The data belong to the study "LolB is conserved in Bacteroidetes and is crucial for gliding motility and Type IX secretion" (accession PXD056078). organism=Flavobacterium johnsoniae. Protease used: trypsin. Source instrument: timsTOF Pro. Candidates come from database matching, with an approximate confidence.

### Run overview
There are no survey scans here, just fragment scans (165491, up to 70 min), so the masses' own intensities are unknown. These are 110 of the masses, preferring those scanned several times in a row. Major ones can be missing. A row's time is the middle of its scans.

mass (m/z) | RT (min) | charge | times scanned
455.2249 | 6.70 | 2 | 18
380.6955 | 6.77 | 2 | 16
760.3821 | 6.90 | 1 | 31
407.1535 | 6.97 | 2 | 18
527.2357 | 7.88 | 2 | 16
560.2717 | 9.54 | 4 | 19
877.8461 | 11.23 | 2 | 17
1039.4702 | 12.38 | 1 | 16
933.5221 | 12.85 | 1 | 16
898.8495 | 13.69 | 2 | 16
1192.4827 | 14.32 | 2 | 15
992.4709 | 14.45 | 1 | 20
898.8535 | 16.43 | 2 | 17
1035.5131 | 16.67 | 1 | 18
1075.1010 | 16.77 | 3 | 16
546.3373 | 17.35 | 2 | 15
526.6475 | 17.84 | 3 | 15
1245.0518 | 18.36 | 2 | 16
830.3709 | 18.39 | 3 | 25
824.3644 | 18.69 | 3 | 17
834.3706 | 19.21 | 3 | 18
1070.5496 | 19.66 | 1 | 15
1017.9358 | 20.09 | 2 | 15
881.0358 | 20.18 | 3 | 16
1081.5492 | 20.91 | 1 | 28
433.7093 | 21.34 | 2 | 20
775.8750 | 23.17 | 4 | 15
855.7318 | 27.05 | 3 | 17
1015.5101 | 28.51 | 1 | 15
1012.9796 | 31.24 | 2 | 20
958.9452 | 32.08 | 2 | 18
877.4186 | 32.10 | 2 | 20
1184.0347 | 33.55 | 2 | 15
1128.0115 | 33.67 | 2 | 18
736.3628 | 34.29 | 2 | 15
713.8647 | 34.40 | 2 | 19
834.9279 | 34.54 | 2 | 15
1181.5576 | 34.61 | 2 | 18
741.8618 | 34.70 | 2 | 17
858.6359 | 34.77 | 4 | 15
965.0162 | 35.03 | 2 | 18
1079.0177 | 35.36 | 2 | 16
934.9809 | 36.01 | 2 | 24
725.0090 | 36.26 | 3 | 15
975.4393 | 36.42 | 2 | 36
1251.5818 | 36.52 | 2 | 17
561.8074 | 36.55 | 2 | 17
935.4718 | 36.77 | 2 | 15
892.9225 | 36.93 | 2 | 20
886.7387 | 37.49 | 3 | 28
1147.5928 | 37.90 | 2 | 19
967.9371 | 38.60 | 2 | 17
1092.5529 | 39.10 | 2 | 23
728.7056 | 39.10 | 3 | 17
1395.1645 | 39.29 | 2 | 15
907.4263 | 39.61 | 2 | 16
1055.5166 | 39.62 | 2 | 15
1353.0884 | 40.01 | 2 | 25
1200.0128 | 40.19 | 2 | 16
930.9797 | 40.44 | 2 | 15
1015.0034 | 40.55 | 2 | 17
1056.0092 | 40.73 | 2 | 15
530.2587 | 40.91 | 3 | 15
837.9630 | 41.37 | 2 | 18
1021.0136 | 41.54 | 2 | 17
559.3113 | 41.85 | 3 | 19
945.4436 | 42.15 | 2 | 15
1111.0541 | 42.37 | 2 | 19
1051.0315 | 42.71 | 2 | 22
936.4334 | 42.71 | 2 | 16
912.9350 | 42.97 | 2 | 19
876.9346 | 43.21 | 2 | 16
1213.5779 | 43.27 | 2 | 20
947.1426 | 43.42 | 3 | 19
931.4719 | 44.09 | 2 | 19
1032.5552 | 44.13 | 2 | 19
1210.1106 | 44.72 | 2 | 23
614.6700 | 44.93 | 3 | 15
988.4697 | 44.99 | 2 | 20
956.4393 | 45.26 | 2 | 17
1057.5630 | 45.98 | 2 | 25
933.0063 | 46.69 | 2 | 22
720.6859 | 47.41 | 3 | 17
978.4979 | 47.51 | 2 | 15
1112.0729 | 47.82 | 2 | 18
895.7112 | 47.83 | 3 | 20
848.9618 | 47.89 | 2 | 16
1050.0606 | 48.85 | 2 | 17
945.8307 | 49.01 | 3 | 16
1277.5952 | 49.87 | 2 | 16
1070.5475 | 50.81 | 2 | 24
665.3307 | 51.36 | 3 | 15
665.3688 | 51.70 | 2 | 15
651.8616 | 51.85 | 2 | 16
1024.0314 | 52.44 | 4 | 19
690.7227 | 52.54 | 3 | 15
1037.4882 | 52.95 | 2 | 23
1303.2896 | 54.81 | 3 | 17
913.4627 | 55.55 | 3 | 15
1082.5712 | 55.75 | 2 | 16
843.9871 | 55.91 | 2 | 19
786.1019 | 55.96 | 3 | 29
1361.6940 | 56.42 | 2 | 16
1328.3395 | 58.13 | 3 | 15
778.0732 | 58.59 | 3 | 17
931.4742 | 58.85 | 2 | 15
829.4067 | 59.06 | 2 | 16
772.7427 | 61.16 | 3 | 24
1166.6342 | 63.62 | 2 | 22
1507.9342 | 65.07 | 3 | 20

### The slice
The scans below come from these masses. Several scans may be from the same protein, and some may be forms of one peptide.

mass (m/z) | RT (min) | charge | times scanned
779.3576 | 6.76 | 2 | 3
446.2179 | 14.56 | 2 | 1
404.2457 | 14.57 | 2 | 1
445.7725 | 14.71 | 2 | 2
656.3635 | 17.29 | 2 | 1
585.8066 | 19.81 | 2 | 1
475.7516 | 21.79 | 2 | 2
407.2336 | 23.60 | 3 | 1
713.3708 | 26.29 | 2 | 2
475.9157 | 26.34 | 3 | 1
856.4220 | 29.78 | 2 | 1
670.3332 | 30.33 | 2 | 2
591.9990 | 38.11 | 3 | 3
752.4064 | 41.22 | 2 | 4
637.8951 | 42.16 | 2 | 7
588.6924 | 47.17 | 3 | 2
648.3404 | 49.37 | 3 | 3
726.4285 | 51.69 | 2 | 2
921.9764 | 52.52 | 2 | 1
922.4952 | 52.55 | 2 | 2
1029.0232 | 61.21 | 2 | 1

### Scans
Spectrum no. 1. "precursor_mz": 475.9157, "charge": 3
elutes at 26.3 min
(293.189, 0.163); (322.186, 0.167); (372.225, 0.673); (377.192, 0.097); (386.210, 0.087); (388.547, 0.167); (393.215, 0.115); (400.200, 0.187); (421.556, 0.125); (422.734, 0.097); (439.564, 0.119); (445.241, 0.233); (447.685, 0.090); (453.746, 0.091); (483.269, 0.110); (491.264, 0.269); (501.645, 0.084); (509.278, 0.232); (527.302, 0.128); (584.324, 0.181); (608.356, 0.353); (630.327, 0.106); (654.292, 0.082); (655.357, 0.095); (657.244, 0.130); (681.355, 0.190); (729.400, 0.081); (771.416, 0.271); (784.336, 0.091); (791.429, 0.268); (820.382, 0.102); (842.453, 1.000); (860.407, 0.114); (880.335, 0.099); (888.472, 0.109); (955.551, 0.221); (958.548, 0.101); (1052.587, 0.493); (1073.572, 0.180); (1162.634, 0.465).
First choice: MNQPLAYVHPGAK (prob. 99%)
Source protein: Acyl-[acyl-carrier-protein]--UDP-N-acetylglucosamine O-acyltransferase (BKM63_17820, A0A1J7CGQ7)
Peak identities: 842.45 y8, 372.23 y4, 1052.59 y10, 608.36 y6, 771.42 y7, 509.28 y5, 955.55 y9, 400.20 int. YVH, 386.21 y7(2+)

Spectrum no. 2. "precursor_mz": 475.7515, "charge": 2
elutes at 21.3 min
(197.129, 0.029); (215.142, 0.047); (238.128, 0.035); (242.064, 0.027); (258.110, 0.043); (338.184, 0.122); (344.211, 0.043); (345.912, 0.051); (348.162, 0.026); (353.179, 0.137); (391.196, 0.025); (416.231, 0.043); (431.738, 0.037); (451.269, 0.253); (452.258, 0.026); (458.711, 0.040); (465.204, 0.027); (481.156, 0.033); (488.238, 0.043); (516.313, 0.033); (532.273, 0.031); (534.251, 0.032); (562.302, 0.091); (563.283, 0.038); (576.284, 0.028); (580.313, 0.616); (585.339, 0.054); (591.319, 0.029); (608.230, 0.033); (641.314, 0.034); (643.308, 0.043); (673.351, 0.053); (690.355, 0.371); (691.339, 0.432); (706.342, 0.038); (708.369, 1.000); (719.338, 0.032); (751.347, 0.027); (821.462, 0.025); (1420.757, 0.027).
First choice: EIQEIYR (prob. 99%)
Source protein: Acyl-[acyl-carrier-protein]--UDP-N-acetylglucosamine O-acyltransferase (BKM63_17820, A0A1J7CGQ7)
Peak identities: 708.37 y5, 580.31 y4, 691.34 y5-NH3, 690.36 y5-H2O, 451.27 y3, 338.18 y2, 562.30 y4-H2O, 215.14 a2, 258.11 int. QE, 563.28 y4-NH3, 821.46 y6

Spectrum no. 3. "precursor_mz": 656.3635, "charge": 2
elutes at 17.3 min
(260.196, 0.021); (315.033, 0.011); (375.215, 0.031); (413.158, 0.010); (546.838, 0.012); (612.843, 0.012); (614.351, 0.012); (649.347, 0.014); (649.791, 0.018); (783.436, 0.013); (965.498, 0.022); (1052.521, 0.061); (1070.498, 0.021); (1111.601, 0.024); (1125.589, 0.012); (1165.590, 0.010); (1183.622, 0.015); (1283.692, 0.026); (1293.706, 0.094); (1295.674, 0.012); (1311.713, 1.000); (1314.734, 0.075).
First choice: not identified

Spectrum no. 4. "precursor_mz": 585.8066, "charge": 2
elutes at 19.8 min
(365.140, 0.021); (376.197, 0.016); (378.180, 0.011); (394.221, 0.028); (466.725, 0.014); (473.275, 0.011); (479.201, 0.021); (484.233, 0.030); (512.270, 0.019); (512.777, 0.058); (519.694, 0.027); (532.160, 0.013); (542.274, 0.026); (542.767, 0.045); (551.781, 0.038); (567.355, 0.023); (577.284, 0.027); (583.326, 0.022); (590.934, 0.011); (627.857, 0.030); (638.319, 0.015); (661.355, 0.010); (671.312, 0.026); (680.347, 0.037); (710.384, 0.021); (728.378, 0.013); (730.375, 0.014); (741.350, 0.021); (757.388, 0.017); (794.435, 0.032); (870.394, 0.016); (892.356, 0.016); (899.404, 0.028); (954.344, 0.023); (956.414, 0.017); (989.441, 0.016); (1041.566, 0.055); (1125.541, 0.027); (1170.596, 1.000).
First choice: unknown

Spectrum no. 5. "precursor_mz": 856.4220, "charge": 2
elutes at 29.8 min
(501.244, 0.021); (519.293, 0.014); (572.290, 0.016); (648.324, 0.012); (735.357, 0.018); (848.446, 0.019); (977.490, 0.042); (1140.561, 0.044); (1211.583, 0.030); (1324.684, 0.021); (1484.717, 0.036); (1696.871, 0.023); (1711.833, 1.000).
First choice: GAVC[Carbamidomethyl]LAYETVEKTDR (prob. 99%)
Source protein: Alanine dehydrogenase (BKM63_01455, A0A1J7CWB6)
Peak identities: 1711.83 precursor, 1140.56 y9, 977.49 y8, 1484.72 y12, 1211.58 y10, 501.24 b5, 1324.68 y11, 848.45 y7, 735.36 b7, 572.29 b6, 519.29 y4, 648.32 y5

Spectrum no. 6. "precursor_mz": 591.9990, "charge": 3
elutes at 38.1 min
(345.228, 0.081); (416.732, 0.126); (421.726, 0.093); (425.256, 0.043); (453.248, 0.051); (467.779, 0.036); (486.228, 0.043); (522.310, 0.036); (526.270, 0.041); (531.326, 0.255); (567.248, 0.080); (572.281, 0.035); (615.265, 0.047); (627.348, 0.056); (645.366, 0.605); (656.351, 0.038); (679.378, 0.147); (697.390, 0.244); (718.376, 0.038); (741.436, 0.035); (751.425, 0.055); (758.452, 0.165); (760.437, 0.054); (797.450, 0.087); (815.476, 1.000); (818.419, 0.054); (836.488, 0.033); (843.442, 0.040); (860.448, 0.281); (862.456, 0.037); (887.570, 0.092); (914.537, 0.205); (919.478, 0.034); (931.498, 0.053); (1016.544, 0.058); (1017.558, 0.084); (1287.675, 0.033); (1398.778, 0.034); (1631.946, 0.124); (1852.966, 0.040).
First choice: AAKEPLSYVGINSVGLR (prob. 90%)
Source protein: Acyl-[acyl-carrier-protein]--UDP-N-acetylglucosamine O-acyltransferase (BKM63_17820, A0A1J7CGQ7)
Peak identities: 815.48 y8, 645.37 y6, 860.45 b8, 531.33 y5, 697.39 b7, 914.54 y9, 758.45 y7, 679.38 b7-H2O, 421.73 b8-H2O(2+), 345.23 y3, 1016.54 b10, 741.44 y7-NH3

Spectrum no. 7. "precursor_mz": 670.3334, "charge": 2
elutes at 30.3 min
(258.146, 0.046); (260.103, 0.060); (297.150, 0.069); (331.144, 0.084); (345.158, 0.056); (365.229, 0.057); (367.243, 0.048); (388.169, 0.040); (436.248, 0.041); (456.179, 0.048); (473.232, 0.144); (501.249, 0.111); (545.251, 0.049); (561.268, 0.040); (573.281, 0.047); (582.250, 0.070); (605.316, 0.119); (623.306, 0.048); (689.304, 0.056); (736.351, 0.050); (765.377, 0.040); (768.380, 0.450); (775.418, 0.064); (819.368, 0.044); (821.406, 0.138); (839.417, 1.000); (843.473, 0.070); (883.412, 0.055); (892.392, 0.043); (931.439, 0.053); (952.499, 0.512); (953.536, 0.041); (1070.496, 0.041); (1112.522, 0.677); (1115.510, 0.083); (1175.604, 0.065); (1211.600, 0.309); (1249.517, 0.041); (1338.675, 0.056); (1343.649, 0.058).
Against scan 5, the neutral mass is about 372.18 Da lighter. The peaks in common include scan 5's b5. Shifted by that mass: scan 5's y8 to 605.32 (y5 here), y9 to 768.38 (y6 here), y10 to 839.42 (y7 here), y11 to 952.50 (y8 here), y12 to 1112.52 (y9 here).
First choice: GAVC[Carbamidomethyl]LAYETVEK (prob. 99%)
Source protein: Alanine dehydrogenase (BKM63_01455, A0A1J7CWB6)
Peak identities: 839.42 y7, 1112.52 y9, 952.50 y8, 768.38 y6, 1211.60 y10, 821.41 y7-H2O, 605.32 y5, 501.25 b5, 331.14 int. AVC[Carbamidomethyl], 345.16 int. C[Carbamidomethyl]LA, 258.15 y2-H2O, 388.17 b4

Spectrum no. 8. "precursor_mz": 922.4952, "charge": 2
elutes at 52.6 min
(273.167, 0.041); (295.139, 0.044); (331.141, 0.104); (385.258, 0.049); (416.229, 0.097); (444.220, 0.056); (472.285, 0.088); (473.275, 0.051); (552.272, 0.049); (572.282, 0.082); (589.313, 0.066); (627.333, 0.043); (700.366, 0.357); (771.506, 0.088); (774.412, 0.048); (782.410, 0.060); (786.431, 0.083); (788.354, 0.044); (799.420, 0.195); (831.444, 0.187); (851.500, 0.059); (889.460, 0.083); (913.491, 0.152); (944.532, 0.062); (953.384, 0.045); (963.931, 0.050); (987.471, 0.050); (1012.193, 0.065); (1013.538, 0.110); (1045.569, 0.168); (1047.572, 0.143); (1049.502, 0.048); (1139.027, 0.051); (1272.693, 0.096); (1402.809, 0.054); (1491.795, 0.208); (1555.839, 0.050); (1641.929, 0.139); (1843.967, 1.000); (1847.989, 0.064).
First choice: MAAGLGAQVTIMDLSLPR (prob. 99%)
Source protein: Alanine dehydrogenase (BKM63_01455, A0A1J7CWB6)
Peak identities: 1843.97 precursor, 799.42 b9, 831.44 y7, 1045.57 y9, 913.49 precursor-H2O(2+), 1641.93 y16, 1013.54 b11, 331.14 b4, 416.23 a5, 1272.69 y11, 472.29 y4, 572.28 b7, 944.53 y8, 444.22 b5, 385.26 y3

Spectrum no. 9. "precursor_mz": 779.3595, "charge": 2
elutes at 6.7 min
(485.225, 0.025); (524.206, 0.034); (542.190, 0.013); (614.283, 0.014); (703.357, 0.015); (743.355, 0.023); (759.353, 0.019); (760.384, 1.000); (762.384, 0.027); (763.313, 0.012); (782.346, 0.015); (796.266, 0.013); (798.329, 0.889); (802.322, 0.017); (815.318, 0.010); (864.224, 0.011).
First choice: unassigned

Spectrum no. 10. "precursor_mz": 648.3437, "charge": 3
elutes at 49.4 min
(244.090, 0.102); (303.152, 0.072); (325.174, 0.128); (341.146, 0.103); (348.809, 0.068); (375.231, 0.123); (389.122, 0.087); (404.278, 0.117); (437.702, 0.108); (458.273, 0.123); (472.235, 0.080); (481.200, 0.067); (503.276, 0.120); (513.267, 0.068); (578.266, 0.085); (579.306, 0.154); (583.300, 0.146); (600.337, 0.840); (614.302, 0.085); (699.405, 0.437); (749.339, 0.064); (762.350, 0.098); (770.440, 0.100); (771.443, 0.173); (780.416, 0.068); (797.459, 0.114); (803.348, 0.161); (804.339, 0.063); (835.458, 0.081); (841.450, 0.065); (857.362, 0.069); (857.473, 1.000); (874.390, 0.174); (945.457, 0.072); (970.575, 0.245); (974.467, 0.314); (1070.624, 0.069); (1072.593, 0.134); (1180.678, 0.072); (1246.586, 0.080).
First choice: NC[Carbamidomethyl]NIFPGAVISAVPQDLK (prob. 99%)
Source protein: Acyl-[acyl-carrier-protein]--UDP-N-acetylglucosamine O-acyltransferase (BKM63_17820, A0A1J7CGQ7)
Peak identities: 857.47 y8, 600.34 y5, 699.41 y6, 970.58 y9, 874.39 b8, 803.35 b7, 583.30 y5-NH3, 375.23 y3, 503.28 y4, 341.15 int. PQD, 770.44 y7, 389.12 b3, 1180.68 y12-NH3, 857.36 b8-NH3

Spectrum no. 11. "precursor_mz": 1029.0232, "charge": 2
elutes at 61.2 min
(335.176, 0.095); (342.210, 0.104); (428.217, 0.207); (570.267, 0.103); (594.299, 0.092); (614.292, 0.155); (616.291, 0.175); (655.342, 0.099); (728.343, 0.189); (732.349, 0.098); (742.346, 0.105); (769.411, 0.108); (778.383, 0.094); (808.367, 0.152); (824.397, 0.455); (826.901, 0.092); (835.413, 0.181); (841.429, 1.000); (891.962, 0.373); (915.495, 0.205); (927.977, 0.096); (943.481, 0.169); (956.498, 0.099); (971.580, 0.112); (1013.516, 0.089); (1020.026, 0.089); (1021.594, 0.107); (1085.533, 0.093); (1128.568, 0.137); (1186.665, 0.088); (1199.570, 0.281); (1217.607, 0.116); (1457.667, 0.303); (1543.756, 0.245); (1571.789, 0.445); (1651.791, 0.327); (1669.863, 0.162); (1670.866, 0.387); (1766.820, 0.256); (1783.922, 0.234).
First choice: GVAEAWNLPFNEELVLANA (prob. 45%); alternatively GVAEAWNLPFNEEIVLANA (prob. 45%)
Source protein: Alanine dehydrogenase (BKM63_01455, A0A1J7CWB6)
Peak identities, assuming the first: 841.43 b8, 824.40 b8-NH3, 1651.79 b15-H2O, 1457.67 b13, 1199.57 b11, 428.22 b5, 728.34 b7, 614.29 b6, 1085.53 b10, 1020.03 precursor-H2O(2+)

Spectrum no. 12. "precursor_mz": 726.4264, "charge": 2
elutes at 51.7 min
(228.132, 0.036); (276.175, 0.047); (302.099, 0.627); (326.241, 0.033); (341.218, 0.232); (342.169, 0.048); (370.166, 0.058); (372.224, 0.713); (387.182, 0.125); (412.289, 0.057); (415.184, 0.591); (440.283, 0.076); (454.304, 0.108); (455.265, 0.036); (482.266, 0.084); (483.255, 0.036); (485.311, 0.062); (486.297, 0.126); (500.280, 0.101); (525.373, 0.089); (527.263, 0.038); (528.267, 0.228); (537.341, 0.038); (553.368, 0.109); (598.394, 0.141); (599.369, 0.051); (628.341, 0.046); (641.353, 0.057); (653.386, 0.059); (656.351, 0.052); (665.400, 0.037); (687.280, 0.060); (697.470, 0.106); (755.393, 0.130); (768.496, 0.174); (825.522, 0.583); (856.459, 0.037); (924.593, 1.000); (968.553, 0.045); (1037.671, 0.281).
First choice: DADLIVGAVLIPGAK (prob. 99%)
Source protein: Alanine dehydrogenase (BKM63_01455, A0A1J7CWB6)
Peak identities: 924.59 y10, 372.22 y4, 302.10 b3, 415.18 b4, 825.52 y9, 1037.67 y11, 341.22 int. IVGA, 528.27 b5, 768.50 y8, 598.39 y6, 755.39 b8, 697.47 y7, 485.31 y5

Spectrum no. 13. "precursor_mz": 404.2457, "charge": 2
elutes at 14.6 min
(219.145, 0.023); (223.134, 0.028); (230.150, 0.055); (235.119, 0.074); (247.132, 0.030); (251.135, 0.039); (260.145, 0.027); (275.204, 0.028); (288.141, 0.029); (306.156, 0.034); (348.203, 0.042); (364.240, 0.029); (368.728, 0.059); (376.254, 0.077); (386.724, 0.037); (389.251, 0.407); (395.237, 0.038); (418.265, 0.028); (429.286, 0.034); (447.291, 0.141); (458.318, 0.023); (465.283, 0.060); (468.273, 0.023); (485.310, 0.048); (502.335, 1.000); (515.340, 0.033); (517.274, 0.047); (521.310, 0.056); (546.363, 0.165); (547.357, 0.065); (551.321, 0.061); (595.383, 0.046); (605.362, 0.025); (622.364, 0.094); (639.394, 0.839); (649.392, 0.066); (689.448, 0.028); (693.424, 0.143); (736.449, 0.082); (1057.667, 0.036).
First choice: APHLITR (prob. 70%)
Source protein: Alanine dehydrogenase (BKM63_01455, A0A1J7CWB6), if the peptide is right
Peak identities: 502.34 y4, 639.39 y5, 389.25 y3, 622.36 y5-NH3, 736.45 y6, 235.12 int. PH, 465.28 int. HLIT, 368.73 y6(2+), 485.31 y4-NH3, 348.20 int. PHL, 395.24 precursor-H2O(2+), 306.16 b3

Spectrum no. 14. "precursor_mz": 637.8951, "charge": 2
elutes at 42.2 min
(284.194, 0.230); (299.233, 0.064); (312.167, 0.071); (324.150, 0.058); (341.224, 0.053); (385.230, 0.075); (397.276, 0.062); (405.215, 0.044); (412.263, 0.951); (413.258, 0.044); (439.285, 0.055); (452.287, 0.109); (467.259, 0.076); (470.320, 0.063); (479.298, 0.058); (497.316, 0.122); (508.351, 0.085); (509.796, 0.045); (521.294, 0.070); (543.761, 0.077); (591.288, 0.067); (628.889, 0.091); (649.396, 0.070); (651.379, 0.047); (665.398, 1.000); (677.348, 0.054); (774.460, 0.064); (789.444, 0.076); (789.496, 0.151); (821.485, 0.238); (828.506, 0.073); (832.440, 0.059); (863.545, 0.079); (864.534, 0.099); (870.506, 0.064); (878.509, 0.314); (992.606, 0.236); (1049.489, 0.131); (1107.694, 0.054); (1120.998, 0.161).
First choice: GILLGGVPGVPPAK (prob. 90%)
Source protein: Alanine dehydrogenase (BKM63_01455, A0A1J7CWB6)
Peak identities: 665.40 y7, 412.26 y4, 878.51 y10, 821.49 y9, 284.19 b3, 628.89 precursor-H2O(2+), 863.55 b10, 397.28 b4

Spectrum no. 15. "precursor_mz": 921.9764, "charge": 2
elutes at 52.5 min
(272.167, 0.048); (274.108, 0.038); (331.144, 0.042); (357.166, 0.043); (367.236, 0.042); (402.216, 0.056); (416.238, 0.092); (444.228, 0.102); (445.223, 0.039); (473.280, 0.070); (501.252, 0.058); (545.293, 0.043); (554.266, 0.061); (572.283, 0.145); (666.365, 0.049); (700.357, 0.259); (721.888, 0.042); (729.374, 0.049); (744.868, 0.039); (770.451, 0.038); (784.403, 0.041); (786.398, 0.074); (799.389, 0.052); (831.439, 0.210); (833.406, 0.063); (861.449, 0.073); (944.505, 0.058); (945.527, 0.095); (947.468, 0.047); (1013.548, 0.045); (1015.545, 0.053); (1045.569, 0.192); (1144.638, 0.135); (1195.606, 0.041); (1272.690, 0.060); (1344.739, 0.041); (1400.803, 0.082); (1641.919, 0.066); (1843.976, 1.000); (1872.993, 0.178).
First choice: M[Oxidation]AAGLGAQ[Ammonia-loss]VTIMDLSLPR (prob. 40%)
Source protein: Alanine dehydrogenase (BKM63_01455, A0A1J7CWB6), if the peptide is right
Peak identities: 831.44 y7, 1045.57 y9, 1144.64 y10, 272.17 y2

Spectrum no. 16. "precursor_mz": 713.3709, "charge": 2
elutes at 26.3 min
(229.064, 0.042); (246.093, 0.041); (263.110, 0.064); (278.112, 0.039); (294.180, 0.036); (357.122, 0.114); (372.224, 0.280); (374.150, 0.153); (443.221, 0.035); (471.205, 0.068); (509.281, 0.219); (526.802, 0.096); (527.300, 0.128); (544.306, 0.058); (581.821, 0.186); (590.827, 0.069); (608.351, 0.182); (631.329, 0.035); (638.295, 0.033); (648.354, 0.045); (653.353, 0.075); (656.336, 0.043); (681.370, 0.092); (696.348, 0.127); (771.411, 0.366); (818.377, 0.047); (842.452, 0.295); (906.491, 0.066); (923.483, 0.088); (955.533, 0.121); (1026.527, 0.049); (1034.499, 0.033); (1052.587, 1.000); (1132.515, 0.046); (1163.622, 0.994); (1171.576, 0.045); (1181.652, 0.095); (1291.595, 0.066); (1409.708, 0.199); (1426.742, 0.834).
The same neutral mass as scan 1, in a different charge state and at about the same time. Shared peaks include scan 1's y4, y5, y6, y7, y8, y9 and y10.
First choice: MNQPLAYVHPGAK (prob. 99%)
Source protein: Acyl-[acyl-carrier-protein]--UDP-N-acetylglucosamine O-acyltransferase (BKM63_17820, A0A1J7CGQ7)
Peak identities: 1052.59 y10, 1163.62 y11-NH3, 771.41 y7, 842.45 y8, 372.22 y4, 509.28 y5, 608.35 y6, 374.15 b3, 955.53 y9, 357.12 b3-NH3, 526.80 y10(2+), 681.37 int. PLAYVH, 590.83 y11(2+), 471.21 b4, 818.38 b7, 229.06 b2-NH3, 246.09 b2, 638.30 b6-NH3

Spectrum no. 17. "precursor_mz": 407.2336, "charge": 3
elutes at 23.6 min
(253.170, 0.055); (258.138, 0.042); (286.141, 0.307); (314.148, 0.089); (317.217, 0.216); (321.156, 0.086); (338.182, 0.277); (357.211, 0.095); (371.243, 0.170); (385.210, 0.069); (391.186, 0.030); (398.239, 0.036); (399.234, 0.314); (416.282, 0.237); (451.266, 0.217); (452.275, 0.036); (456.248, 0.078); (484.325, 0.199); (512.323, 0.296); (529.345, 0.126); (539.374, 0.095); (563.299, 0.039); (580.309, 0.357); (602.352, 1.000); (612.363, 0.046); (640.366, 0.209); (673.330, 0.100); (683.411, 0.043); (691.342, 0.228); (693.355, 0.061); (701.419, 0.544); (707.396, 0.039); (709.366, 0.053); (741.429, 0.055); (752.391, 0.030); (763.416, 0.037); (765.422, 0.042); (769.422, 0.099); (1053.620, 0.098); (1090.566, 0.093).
Against scan 2, the neutral mass is about 269.19 Da heavier. Shared peaks include scan 2's y2, y3 and y4.
First choice: IREIQEIYR (prob. 99%)
Source protein: Acyl-[acyl-carrier-protein]--UDP-N-acetylglucosamine O-acyltransferase (BKM63_17820, A0A1J7CGQ7)
Peak identities: 580.31 y4, 399.23 b3, 512.32 b4, 338.18 y2, 691.34 y5-NH3, 451.27 y3, 484.33 a4, 371.24 a3, 769.42 b6, 321.16 y2-NH3, 385.21 b6(2+), 253.17 b2-NH3, 741.43 a6, 752.39 b6-NH3

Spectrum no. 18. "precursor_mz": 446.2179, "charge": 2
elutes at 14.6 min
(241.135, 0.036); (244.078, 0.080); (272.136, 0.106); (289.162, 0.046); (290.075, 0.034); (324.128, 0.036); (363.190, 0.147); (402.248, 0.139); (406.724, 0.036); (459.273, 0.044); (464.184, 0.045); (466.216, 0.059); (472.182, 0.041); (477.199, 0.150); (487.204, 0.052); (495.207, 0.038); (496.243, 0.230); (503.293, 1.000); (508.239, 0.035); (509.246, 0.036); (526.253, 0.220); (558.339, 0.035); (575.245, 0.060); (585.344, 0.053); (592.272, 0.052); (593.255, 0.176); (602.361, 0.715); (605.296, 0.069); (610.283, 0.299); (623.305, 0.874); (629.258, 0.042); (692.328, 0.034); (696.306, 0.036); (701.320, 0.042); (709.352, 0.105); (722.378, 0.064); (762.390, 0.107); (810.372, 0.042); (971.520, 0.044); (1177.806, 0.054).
First choice: EC[Carbamidomethyl]VTINR (prob. 90%)
Source protein: Acyl-[acyl-carrier-protein]--UDP-N-acetylglucosamine O-acyltransferase (BKM63_17820, A0A1J7CGQ7)
Peak identities: 503.29 y4, 602.36 y5, 402.25 y3, 762.39 y6, 272.14 y2-NH3, 289.16 y2, 472.18 b4-H2O

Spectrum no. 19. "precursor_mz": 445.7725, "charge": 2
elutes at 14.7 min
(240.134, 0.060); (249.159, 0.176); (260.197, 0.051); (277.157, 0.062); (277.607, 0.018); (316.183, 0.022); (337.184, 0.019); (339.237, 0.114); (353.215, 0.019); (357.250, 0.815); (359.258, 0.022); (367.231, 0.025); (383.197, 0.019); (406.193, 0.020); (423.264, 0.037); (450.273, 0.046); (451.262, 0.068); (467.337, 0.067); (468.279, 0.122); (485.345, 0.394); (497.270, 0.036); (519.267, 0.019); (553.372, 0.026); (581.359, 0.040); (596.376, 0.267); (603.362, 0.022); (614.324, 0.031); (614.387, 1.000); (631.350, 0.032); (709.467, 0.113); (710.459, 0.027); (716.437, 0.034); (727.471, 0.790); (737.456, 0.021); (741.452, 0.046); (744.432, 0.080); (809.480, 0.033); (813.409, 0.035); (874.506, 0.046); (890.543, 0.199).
First choice: YLEKPLK (prob. 99%)
Source protein: Alanine dehydrogenase (BKM63_01455, A0A1J7CWB6)
Peak identities: 614.39 y5, 357.25 y3, 727.47 y6, 485.35 y4, 596.38 y5-H2O, 249.16 a2, 468.28 int. LEKP, 339.24 y3-H2O, 709.47 y6-H2O, 744.43 b6, 467.34 y4-H2O, 277.16 b2, 260.20 y2, 716.44 a6, 631.35 b5, 614.32 b5-NH3, 406.19 b3

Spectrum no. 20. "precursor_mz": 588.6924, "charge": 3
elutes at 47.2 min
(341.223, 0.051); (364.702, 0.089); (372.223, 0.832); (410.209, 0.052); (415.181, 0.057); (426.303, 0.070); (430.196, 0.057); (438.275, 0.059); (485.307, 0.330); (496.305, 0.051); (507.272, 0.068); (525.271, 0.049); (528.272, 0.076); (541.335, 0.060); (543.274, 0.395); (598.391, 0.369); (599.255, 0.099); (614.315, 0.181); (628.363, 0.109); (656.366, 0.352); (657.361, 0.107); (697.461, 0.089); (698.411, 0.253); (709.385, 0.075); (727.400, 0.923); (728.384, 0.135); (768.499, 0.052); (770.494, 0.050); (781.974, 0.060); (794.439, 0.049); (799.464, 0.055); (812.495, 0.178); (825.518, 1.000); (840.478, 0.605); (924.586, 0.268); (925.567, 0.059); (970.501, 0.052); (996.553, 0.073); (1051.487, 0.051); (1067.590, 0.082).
Against scan 12, this peptide measures about 312.22 Da heavier. Recurring here: scan 12's y4, y5, y6, y7, y8, y9 and y10. Moved by the same mass: scan 12's b3 to 614.32 (b6 here), b4 to 727.40 (b7 here), b5 to 840.48 (b8 here), b8 to 1067.59 (b11 here).
First choice: AIKDADLIVGAVLIPGAK (prob. 99%)
Source protein: Alanine dehydrogenase (BKM63_01455, A0A1J7CWB6)
Peak identities: 825.52 y9, 727.40 b7, 372.22 y4, 840.48 b8, 598.39 y6, 485.31 y5, 924.59 y10, 614.32 b6, 697.46 y7, 1067.59 b11, 709.39 b7-H2O, 996.55 b10, 415.18 int. DADL, 768.50 y8

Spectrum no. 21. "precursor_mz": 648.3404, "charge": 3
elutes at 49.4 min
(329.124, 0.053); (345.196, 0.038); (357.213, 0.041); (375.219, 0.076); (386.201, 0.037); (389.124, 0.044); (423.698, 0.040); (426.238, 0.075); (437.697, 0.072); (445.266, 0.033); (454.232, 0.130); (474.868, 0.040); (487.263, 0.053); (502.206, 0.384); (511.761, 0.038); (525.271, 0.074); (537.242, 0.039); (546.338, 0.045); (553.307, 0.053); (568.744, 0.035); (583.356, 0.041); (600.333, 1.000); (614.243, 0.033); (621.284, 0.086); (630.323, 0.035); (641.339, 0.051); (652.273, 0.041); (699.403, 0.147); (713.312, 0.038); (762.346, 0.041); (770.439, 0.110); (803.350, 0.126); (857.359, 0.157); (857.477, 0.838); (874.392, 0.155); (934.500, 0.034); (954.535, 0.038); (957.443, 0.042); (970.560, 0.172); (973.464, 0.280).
The same precursor as scan 10 and at about the same time. Shared peaks include scan 10's b3, b7, b8, y5, y6, y7, y8 and y9.
First choice: NC[Carbamidomethyl]NIFPGAVISAVPQDLK (prob. 99%)
Source protein: Acyl-[acyl-carrier-protein]--UDP-N-acetylglucosamine O-acyltransferase (BKM63_17820, A0A1J7CGQ7)
Peak identities: 600.33 y5, 857.48 y8, 502.21 b4, 973.46 b9, 970.56 y9, 857.36 b8-NH3, 874.39 b8, 699.40 y6, 454.23 int. PQDL, 803.35 b7, 770.44 y7, 375.22 y3, 389.12 b3, 357.21 y3-H2O

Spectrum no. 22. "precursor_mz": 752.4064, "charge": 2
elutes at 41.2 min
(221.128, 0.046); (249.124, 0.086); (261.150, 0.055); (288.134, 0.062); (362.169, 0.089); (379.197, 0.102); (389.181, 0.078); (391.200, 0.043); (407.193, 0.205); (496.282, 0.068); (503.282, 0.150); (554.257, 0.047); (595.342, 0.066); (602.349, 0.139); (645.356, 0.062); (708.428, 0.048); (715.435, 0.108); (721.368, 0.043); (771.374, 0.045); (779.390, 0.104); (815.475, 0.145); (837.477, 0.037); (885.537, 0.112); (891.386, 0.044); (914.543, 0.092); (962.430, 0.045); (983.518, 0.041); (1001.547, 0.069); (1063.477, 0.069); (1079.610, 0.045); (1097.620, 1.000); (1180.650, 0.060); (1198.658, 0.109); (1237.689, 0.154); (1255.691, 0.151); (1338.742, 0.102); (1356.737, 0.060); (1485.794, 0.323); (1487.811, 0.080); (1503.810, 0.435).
Against scan 6, the neutral mass is about 270.18 Da lighter. Shared peaks include scan 6's y6, y8 and y9.
First choice: EPLSYVGINSVGLR (prob. 60%)
Source protein: Acyl-[acyl-carrier-protein]--UDP-N-acetylglucosamine O-acyltransferase (BKM63_17820, A0A1J7CGQ7), if the peptide is right
Peak identities: 1503.81 precursor, 815.48 y8, 914.54 y9, 645.36 y6, 1356.74 y13-H2O

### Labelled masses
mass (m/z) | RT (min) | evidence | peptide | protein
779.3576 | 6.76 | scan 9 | unknown | -
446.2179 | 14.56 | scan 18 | EC[Carbamidomethyl]VTINR | Acyl-[acyl-carrier-protein]--UDP-N-acetylglucosamine O-acyltransferase (A0A1J7CGQ7)
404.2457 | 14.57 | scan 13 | APHLITR (uncertain) | Alanine dehydrogenase (A0A1J7CWB6), if the peptide is right
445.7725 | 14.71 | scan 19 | YLEKPLK | Alanine dehydrogenase (A0A1J7CWB6)
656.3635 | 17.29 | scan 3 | unknown | -
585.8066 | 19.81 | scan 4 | unknown | -
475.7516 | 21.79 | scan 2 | EIQEIYR | Acyl-[acyl-carrier-protein]--UDP-N-acetylglucosamine O-acyltransferase (A0A1J7CGQ7)
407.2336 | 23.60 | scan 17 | IREIQEIYR | Acyl-[acyl-carrier-protein]--UDP-N-acetylglucosamine O-acyltransferase (A0A1J7CGQ7)
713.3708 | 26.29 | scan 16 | MNQPLAYVHPGAK | Acyl-[acyl-carrier-protein]--UDP-N-acetylglucosamine O-acyltransferase (A0A1J7CGQ7)
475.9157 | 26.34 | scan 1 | MNQPLAYVHPGAK | Acyl-[acyl-carrier-protein]--UDP-N-acetylglucosamine O-acyltransferase (A0A1J7CGQ7)
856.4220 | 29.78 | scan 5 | GAVC[Carbamidomethyl]LAYETVEKTDR | Alanine dehydrogenase (A0A1J7CWB6)
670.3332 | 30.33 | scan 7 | GAVC[Carbamidomethyl]LAYETVEK | Alanine dehydrogenase (A0A1J7CWB6)
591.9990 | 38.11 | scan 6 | AAKEPLSYVGINSVGLR | Acyl-[acyl-carrier-protein]--UDP-N-acetylglucosamine O-acyltransferase (A0A1J7CGQ7)
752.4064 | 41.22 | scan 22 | EPLSYVGINSVGLR (uncertain) | Acyl-[acyl-carrier-protein]--UDP-N-acetylglucosamine O-acyltransferase (A0A1J7CGQ7), if the peptide is right
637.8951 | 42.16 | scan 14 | GILLGGVPGVPPAK | Alanine dehydrogenase (A0A1J7CWB6)
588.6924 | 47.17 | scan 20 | AIKDADLIVGAVLIPGAK | Alanine dehydrogenase (A0A1J7CWB6)
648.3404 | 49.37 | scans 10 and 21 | NC[Carbamidomethyl]NIFPGAVISAVPQDLK | Acyl-[acyl-carrier-protein]--UDP-N-acetylglucosamine O-acyltransferase (A0A1J7CGQ7)
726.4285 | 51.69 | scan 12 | DADLIVGAVLIPGAK | Alanine dehydrogenase (A0A1J7CWB6)
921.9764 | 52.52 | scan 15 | M[Oxidation]AAGLGAQ[Ammonia-loss]VTIMDLSLPR (only a guess) | Alanine dehydrogenase (A0A1J7CWB6), if the peptide is right
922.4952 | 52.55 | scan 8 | MAAGLGAQVTIMDLSLPR | Alanine dehydrogenase (A0A1J7CWB6)
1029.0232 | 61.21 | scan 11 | GVAEAWNLPFNEELVLANA (I or L uncertain) | Alanine dehydrogenase (A0A1J7CWB6)

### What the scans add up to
- Scans 1, 2, 6, 10, 16, 17, 18 and 21: 6 peptides of Acyl-[acyl-carrier-protein]--UDP-N-acetylglucosamine O-acyltransferase (BKM63_17820, A0A1J7CGQ7). These scans cover residues 1-13, 53-70, 88-94, 180-196 and 205-213 of its 261 residues. Scan 22 may belong here too.
- Scans 5, 7, 8, 11, 12, 14, 19 and 20: 8 peptides of Alanine dehydrogenase (BKM63_01455, A0A1J7CWB6). These scans cover residues 111-125, 148-154, 157-170, 186-203, 228-245 and 354-372 of its 372 residues. Scans 13 and 15 may belong here too.